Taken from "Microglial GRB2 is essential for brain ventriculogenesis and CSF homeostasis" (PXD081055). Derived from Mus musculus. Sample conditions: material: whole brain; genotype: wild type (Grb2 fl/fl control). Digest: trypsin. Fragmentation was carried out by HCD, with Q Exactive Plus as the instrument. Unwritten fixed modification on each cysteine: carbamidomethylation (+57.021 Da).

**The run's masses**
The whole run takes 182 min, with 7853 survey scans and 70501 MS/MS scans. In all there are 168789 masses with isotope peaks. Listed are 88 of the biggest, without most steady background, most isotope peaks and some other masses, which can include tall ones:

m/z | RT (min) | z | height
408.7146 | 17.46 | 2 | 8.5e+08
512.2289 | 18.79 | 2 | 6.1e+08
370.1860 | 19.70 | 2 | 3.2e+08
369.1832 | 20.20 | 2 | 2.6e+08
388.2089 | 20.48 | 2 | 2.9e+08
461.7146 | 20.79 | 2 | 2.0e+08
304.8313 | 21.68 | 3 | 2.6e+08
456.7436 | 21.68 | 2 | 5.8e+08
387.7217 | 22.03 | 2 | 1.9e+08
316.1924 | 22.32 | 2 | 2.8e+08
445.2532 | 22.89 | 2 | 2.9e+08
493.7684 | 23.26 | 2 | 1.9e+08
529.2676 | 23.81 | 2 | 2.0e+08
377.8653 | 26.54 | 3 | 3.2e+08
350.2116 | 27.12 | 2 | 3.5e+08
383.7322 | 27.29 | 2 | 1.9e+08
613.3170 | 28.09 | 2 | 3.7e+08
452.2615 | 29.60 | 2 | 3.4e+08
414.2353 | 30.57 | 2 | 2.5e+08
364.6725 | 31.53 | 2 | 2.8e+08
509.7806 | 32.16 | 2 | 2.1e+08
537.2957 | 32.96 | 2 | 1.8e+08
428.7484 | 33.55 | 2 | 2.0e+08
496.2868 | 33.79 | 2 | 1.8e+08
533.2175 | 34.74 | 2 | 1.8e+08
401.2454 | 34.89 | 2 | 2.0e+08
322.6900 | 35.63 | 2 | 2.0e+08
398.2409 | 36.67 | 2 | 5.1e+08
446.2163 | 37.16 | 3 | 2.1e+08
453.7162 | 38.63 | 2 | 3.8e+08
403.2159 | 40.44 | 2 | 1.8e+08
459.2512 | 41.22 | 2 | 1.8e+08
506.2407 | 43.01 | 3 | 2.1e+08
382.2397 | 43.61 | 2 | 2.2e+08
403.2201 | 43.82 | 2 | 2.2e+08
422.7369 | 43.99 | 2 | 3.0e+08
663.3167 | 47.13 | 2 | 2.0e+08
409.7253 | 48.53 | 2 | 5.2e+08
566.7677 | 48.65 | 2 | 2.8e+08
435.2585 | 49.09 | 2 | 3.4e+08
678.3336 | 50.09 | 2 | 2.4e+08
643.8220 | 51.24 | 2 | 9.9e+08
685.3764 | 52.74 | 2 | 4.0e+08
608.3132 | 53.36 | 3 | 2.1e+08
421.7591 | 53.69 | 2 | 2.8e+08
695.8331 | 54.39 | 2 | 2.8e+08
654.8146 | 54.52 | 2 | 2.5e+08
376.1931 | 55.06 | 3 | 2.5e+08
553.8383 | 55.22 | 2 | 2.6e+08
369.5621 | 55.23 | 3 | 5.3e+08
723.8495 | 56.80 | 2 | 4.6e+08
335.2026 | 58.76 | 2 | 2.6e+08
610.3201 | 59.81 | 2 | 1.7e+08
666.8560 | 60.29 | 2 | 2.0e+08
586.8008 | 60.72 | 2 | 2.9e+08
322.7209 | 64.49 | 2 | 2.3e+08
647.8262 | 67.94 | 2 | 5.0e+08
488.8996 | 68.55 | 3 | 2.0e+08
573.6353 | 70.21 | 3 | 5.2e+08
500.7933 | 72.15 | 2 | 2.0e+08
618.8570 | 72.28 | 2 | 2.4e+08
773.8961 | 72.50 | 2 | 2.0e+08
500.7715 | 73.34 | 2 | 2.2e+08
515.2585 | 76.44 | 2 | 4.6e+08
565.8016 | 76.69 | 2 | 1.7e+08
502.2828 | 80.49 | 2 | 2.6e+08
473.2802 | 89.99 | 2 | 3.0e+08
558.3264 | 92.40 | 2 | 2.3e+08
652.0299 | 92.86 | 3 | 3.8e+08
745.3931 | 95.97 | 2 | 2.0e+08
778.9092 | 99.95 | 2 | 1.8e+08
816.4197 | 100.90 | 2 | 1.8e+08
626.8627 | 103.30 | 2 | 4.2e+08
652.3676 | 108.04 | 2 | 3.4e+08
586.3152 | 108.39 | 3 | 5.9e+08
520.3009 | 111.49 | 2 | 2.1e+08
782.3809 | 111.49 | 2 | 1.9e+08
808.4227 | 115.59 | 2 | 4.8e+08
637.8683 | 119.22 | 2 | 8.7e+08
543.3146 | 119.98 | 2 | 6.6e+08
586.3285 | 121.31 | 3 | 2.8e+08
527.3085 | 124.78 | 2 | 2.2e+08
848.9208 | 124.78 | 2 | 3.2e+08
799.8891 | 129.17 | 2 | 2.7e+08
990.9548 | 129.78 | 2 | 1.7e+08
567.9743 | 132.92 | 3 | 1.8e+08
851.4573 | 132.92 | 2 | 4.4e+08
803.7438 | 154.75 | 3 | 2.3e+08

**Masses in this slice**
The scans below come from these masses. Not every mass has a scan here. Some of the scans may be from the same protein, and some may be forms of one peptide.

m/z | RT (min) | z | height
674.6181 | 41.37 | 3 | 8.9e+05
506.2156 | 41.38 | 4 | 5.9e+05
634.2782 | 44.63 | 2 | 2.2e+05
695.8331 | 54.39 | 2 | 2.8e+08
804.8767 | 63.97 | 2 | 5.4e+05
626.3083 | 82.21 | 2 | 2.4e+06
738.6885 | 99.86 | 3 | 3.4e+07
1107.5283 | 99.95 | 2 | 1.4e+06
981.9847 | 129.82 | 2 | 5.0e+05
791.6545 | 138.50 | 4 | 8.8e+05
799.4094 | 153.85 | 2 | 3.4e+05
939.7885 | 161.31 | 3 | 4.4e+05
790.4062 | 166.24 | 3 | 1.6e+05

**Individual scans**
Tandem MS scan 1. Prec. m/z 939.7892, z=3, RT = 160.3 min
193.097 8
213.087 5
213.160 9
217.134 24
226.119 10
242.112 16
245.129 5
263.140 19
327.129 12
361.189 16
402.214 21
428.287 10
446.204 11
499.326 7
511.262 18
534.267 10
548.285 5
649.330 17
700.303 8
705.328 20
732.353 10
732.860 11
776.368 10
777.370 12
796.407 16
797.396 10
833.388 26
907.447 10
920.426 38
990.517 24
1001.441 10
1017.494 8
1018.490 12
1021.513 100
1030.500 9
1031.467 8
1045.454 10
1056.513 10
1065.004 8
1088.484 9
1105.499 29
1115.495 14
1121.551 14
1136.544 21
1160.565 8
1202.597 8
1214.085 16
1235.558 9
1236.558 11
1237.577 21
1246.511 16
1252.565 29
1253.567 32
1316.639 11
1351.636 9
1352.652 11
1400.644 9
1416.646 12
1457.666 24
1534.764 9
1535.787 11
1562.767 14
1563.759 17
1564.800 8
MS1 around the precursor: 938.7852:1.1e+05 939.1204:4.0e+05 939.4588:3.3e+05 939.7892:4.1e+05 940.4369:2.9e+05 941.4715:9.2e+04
Fragment assignments:
1564.800 y15
1253.567 b12
1235.558 b12-H2O
1236.558 b12-NH3
Possible sequences:
#1 SDNGELEDKPPAPPVRMSSTIFSTGGK - very low

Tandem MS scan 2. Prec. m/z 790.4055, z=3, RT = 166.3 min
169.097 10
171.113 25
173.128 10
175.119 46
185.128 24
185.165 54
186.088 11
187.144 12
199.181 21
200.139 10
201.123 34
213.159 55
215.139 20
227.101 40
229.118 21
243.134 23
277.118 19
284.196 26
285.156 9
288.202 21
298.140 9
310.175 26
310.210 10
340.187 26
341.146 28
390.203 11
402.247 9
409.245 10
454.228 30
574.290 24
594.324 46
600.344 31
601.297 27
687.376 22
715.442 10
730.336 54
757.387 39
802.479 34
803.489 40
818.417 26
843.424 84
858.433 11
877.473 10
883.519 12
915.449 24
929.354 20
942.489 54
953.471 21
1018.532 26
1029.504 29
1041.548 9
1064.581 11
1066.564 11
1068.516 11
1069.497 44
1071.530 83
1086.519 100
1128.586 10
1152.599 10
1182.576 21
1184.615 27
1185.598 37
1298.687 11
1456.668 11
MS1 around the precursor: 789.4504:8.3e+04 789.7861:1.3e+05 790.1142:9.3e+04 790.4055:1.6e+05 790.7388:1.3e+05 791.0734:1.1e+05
Fragment assignments:
310.175 y2
409.245 y3
594.324 y5
757.387 y6
858.433 y7
915.449 y8
1029.504 y9
1086.519 y10
1185.598 y11
1298.687 y12
341.146 b4
454.228 b5
601.297 b6
730.336 b7
843.424 b8
942.489 b9
1071.530 b10
1184.615 b11
1068.516 y10-H2O
1069.497 y10-NH3
169.097 internal PA
171.113 internal GI
185.165 internal LV-CO
186.088 internal GQ
201.123 internal VE-CO
213.159 internal LV
215.139 internal EL-CO
229.118 internal VE
243.134 internal EL
277.118 internal FE
285.156 internal GQV
390.203 internal IFE
Possible sequences:
#1 DPAGIFELVELVGNGTYGQVYK - high
Protein: Traf2 and NCK-interacting protein kinase (Tnik, P83510)

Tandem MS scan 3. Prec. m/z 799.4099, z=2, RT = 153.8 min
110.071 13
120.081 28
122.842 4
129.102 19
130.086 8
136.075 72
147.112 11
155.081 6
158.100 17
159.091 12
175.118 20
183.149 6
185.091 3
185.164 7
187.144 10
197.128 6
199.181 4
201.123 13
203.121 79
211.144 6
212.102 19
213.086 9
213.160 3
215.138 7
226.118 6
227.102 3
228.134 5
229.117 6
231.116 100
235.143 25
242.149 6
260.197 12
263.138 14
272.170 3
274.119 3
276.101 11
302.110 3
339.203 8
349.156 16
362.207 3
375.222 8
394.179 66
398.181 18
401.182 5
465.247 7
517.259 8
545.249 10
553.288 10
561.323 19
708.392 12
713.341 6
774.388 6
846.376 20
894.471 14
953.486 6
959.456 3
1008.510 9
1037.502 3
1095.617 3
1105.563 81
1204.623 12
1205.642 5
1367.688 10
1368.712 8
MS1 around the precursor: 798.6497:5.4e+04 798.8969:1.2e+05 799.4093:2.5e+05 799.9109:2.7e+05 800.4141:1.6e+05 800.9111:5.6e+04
Fragment assignments:
147.112 y1
260.197 y2
375.222 y3
561.323 y5
708.392 y6
894.471 y7
1008.510 y8
1105.563 y9
553.288 y9²⁺
1204.623 y10
1367.688 y11
231.116 b2
394.179 b3
129.102 y1-H2O
130.086 y1-NH3
203.121 a2
197.128 internal VP
201.123 internal DL-CO
212.102 internal PN
229.117 internal DL
235.143 internal VY-CO
263.138 internal VY
362.207 internal VYV
398.181 internal PNW
545.249 internal PNWF
120.081 imm. F
136.075 imm. Y
159.091 imm. W
Possible sequences:
#1 MVYVPNWFSVDLK - high
Protein: WD repeat-containing protein 48 (Wdr48, Q8BH57)

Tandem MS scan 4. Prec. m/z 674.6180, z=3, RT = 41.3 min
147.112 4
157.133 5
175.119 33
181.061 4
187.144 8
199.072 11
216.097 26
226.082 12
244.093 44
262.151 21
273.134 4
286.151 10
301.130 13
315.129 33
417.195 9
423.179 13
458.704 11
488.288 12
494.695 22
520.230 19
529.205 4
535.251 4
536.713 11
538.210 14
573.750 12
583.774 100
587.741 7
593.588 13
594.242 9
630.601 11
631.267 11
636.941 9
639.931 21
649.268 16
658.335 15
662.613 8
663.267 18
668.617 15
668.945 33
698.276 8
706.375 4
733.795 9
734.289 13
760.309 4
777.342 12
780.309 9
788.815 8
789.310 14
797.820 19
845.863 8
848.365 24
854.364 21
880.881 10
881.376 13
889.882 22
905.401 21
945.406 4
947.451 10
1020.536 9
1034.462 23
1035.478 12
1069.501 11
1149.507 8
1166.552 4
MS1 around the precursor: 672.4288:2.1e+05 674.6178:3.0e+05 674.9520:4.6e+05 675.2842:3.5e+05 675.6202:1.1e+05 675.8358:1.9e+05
Fragment assignments:
175.119 y1
520.230 y4
649.268 y5
777.342 y6
848.365 y7
947.451 y8
1034.462 y9
698.276 y12²⁺
733.795 y13²⁺
797.820 y14²⁺
854.364 y15²⁺
889.882 y16²⁺
593.588 y16³⁺
244.093 b2
315.129 b3
494.695 b9²⁺
538.210 b10²⁺
587.741 b11²⁺
780.309 b15²⁺
631.267 y5-H2O
760.309 y6-NH3
788.815 y14-H2O²⁺
789.310 y14-NH3²⁺
845.863 y15-NH3²⁺
880.881 y16-H2O²⁺
881.376 y16-NH3²⁺
945.406 y17-H2O²⁺
226.082 b2-H2O
529.205 b10-H2O²⁺
216.097 a2
668.617 precursor-H2O³⁺
668.945 precursor-NH3³⁺
Possible sequences:
#1 NEAIQAAHDSVAQEGQCR, carrying a calcium ion in place of two protons (+37.947 Da) at an undetermined site - fairly high
Protein: Ubiquitin carboxyl-terminal hydrolase isozyme L1 (Uchl1, Q9R0P9)

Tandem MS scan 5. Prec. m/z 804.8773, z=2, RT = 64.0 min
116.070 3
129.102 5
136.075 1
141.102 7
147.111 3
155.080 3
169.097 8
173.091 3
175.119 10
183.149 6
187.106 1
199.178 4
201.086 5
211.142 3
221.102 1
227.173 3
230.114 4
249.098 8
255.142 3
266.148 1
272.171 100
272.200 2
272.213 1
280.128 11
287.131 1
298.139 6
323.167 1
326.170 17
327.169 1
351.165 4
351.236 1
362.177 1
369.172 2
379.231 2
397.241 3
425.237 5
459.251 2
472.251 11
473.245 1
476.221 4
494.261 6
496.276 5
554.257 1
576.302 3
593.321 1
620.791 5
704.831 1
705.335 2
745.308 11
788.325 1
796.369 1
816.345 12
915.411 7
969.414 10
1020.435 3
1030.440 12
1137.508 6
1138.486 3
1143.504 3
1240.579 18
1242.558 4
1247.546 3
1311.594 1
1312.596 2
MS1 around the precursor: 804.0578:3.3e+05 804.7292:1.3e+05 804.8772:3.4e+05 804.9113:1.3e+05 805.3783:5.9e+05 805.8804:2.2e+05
Fragment assignments:
175.119 y1
272.171 y2
745.308 y7
816.345 y8
915.411 y9
1030.440 y10
1240.579 y12
620.791 y12²⁺
704.831 y14²⁺
201.086 b2
298.139 b3
369.172 b4
255.142 y2-NH3
280.128 b3-H2O
351.165 b4-H2O
173.091 a2
796.369 precursor-NH3²⁺
141.102 internal AP-CO
169.097 internal AP
183.149 internal PL-CO
211.142 internal PL
266.148 internal PAP
326.170 internal PLD
379.231 internal PAPL
425.237 internal PLDV
494.261 internal PAPLD
496.276 internal PLDVA
705.335 y14²⁺ isotope
Possible sequences:
#1 EAPAPLDVAGGEDDPR - high
Protein: Inactive phospholipase C-like protein 1 (Plcl1, Q3USB7)

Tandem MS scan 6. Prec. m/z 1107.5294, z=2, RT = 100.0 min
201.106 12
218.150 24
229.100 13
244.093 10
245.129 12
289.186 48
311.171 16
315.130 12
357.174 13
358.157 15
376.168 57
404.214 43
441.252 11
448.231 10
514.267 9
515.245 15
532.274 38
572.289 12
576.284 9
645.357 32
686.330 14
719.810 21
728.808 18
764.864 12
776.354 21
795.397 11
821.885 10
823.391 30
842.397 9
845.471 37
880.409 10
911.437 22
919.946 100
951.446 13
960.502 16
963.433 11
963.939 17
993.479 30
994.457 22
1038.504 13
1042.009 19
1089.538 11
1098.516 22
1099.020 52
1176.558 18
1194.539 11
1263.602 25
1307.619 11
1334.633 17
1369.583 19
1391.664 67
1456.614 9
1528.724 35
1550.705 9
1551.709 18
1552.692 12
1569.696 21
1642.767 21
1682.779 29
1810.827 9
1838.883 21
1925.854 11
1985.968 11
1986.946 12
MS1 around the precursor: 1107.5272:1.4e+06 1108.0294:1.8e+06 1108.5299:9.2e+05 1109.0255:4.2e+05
Fragment assignments:
218.150 y2
289.186 y3
404.214 y4
532.274 y5
645.357 y6
845.471 y8
960.502 y9
1089.538 y10
1263.602 y12
1334.633 y13
1391.664 y14
1528.724 y15
764.864 y15²⁺
1642.767 y16
821.885 y16²⁺
1838.883 y18
919.946 y18²⁺
1985.968 y19
993.479 y19²⁺
1042.009 y20²⁺
229.100 b2
376.168 b3
572.289 b5
686.330 b6
823.391 b7
880.409 b8
951.446 b9
1369.583 b13
1456.614 b14
728.808 b14²⁺
1569.696 b15
1682.779 b16
1810.827 b17
1925.854 b18
963.433 b18²⁺
514.267 y5-H2O
515.245 y5-NH3
911.437 y18-NH3²⁺
358.157 b3-H2O
719.810 b14-H2O²⁺
776.354 b15-H2O²⁺
201.106 a2
795.397 a7
1098.516 precursor-H2O²⁺
1099.020 precursor-NH3²⁺
244.093 internal QD
245.129 internal PF
311.171 internal PVN
315.130 internal QDA
357.174 internal LQD
441.252 internal PFPV
448.231 internal PVNH
576.284 internal PVNHGA
963.939 b18²⁺ isotope
Possible sequences:
#1 MPFPVNHGASSEDSLLQDAAK - high
Protein: Ubiquitin carboxyl-terminal hydrolase isozyme L1 (Uchl1, Q9R0P9)

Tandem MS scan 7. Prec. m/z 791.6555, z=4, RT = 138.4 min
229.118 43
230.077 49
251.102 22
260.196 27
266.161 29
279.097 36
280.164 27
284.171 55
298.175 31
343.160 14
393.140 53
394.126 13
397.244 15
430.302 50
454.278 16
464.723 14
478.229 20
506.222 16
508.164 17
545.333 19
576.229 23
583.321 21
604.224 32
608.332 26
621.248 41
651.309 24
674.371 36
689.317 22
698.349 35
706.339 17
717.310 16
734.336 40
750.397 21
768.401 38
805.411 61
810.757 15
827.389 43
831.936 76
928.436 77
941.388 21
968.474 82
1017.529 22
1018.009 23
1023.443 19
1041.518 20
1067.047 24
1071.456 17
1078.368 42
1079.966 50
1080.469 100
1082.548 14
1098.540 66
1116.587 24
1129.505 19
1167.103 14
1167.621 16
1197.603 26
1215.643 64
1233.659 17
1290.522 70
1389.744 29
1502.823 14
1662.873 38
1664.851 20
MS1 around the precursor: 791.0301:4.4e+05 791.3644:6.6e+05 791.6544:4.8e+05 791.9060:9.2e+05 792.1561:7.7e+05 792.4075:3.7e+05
Fragment assignments:
284.171 y2
454.278 y4
583.321 y5
698.349 y6
827.389 y7
928.436 y8
464.723 y8²⁺
1041.518 y9
1098.540 y10
1197.603 y11
1662.873 y16
831.936 y16²⁺
1017.529 y19²⁺
1067.047 y20²⁺
1116.587 y21²⁺
1167.103 y22²⁺
1215.643 y23²⁺
810.757 y23³⁺
229.118 b2
621.248 b5
734.336 b6
266.161 y2-H2O
604.224 b5-NH3
717.310 b6-NH3
706.339 a6
280.164 internal PTV-H2O
298.175 internal PTV
343.160 internal DNI
393.140 internal YDN
394.126 internal DYD
397.244 internal PTVV
506.222 internal YDNI
508.164 internal DYDN
Possible sequences:
#1 LDYDNIPTVVFSHPPIGTVGLTEDEAVHK - high
Protein: Glutathione reductase, mitochondrial (Gsr, P47791)

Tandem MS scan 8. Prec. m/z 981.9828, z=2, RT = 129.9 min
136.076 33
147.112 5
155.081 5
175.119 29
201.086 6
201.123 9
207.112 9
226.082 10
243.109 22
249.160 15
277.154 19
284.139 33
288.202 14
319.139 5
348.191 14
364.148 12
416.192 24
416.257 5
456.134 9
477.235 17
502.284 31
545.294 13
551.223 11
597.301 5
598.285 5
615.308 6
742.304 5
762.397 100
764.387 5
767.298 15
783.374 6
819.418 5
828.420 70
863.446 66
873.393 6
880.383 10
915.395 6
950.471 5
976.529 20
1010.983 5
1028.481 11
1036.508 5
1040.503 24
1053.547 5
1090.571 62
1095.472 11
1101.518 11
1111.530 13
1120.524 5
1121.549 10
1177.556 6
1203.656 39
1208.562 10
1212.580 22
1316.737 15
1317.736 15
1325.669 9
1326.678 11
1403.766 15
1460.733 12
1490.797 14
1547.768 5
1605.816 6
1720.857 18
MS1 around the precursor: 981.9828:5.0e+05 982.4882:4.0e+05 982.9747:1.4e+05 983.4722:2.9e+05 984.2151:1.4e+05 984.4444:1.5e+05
Fragment assignments:
175.119 y1
502.284 y4
762.397 y6
863.446 y7
976.529 y8
1090.571 y9
1203.656 y10
1316.737 y11
1403.766 y12
1490.797 y13
1605.816 y14
1720.857 y15
243.109 b2
873.393 b8
226.082 b2-NH3
456.134 b4-NH3
742.304 b7-H2O
201.123 internal SL
136.076 imm. Y
1317.736 y11 isotope
Possible sequences:
#1 NQDDSSLLNLTPYPMVR - high
Protein: Regulator of G-protein signaling 7-binding protein (Rgs7bp, Q8BQP9)

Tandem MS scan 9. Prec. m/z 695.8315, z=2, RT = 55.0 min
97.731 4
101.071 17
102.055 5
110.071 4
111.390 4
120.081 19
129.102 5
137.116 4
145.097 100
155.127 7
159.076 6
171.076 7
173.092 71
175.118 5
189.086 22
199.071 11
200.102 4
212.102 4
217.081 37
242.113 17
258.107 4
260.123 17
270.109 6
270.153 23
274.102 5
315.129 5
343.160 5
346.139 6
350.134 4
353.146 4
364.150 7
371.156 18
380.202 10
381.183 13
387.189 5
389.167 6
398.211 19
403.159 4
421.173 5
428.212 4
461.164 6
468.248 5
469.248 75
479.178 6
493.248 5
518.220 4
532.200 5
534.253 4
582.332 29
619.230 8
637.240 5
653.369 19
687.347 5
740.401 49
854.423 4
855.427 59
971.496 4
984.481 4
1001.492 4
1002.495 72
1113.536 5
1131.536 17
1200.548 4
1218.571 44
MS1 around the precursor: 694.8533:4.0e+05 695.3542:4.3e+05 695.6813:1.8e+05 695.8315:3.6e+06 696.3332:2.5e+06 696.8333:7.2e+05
Fragment assignments:
1002.495 y8
1131.536 y9
189.086 b2
260.123 b3
389.167 b4
129.102 y1-H2O
984.481 y8-H2O
1113.536 y9-H2O
171.076 b2-H2O
242.113 b3-H2O
371.156 b4-H2O
315.129 internal AEN
102.055 imm. E
120.081 imm. F
Possible sequences:
#1 TSAENDFVTIKK plus a calcium ion in place of two protons (+37.947 Da), site not determined - low
Protein: Keratin, type II cytoskeletal 2 epidermal (Krt2, Q3TTY5) (or a close relative), a common contaminant, if the peptide is right

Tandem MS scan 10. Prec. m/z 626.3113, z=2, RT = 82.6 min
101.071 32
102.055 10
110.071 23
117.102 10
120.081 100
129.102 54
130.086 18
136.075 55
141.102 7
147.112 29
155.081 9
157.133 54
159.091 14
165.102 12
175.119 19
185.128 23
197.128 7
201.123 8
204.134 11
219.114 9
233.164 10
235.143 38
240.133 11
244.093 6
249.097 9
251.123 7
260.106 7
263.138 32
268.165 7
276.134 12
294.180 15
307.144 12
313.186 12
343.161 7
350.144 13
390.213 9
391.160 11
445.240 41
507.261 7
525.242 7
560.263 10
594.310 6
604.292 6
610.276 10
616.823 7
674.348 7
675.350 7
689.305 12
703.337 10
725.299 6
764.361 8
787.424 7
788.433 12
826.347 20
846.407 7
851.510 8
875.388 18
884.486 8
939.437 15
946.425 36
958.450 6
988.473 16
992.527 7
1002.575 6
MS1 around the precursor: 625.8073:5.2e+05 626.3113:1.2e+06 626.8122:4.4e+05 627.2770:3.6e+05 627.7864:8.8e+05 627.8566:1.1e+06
Fragment assignments:
175.119 y1
610.276 y4
725.299 y5
826.347 y6
939.437 y7
185.128 b2
313.186 b3
525.242 y8-H2O²⁺
157.133 a2
101.071 imm. Q
120.081 imm. F
Possible sequences:
#1 ALQITDFCQR - fairly high
Protein: Vacuolar protein sorting 13D (Vps13d, B1ART2)
Likely co-fragmented peptide: VYLWEDPNSK [z=2] - y1 147.112, b2 263.138, y4 445.240, y5 560.263, y6 689.305, y7 875.388, y8 988.473

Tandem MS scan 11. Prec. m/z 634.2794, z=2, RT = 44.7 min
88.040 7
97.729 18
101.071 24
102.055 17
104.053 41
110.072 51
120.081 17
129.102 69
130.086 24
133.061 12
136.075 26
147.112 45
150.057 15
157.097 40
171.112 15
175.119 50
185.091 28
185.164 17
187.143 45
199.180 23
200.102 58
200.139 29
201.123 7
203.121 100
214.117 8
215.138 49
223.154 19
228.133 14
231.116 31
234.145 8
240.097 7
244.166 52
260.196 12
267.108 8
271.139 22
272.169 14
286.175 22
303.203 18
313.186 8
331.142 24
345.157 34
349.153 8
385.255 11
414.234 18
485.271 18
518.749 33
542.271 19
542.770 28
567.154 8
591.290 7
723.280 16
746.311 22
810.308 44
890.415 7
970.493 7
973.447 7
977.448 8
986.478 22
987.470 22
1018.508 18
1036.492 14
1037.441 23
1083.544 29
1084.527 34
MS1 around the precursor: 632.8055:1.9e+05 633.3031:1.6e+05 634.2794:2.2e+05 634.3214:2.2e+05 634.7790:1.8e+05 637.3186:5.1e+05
Fragment assignments:
147.112 y1
244.166 y2
723.280 y6
810.308 y7
1037.441 y9
231.116 b2
345.157 b3
129.102 y1-H2O
130.086 y1-NH3
746.311 y7-CH4SO
203.121 a2
414.234 internal VNLS
88.040 imm. D
104.053 imm. M
Possible sequences:
#1 MVNLSGCM(+15.99)DPK - high
Protein: Ubiquitin-like modifier-activating enzyme ATG7 (Atg7, Q9D906)

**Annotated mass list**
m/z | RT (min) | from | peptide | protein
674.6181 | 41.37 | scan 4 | NEAIQAAHDSVAQEGQCR and a calcium ion in place of two protons (+37.947 Da), position not fixed by the fragments | Uchl1
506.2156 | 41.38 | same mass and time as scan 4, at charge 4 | NEAIQAAHDSVAQEGQCR, carrying a calcium ion in place of two protons (+37.947 Da) at an undetermined site | Uchl1
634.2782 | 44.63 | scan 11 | MVNLSGCM(+15.99)DPK | Atg7
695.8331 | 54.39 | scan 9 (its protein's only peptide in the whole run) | TSAENDFVTIKK with a calcium ion in place of two protons (+37.947 Da) (unlocalised) (only a guess) | Krt2 (or a close relative), a contaminant, if the peptide is right (rests on one peptide)
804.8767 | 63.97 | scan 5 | EAPAPLDVAGGEDDPR | Plcl1
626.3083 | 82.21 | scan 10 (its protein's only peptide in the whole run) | ALQITDFCQR | Vps13d (rests on one peptide)
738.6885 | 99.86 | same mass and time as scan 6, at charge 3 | MPFPVNHGASSEDSLLQDAAK | Uchl1
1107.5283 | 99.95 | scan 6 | MPFPVNHGASSEDSLLQDAAK | Uchl1
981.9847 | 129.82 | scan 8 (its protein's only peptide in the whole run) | NQDDSSLLNLTPYPMVR | Rgs7bp (rests on one peptide)
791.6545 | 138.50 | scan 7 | LDYDNIPTVVFSHPPIGTVGLTEDEAVHK | Gsr
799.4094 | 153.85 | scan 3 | MVYVPNWFSVDLK | Wdr48
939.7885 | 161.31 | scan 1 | SDNGELEDKPPAPPVRMSSTIFSTGGK (only a guess) | -
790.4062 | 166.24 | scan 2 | DPAGIFELVELVGNGTYGQVYK | Tnik

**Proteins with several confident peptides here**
- Scans 4 and 6: 2 peptides of Ubiquitin carboxyl-terminal hydrolase isozyme L1 (Uchl1, Q9R0P9). These scans cover residues 136-153 and 179-199 of its 223 residues.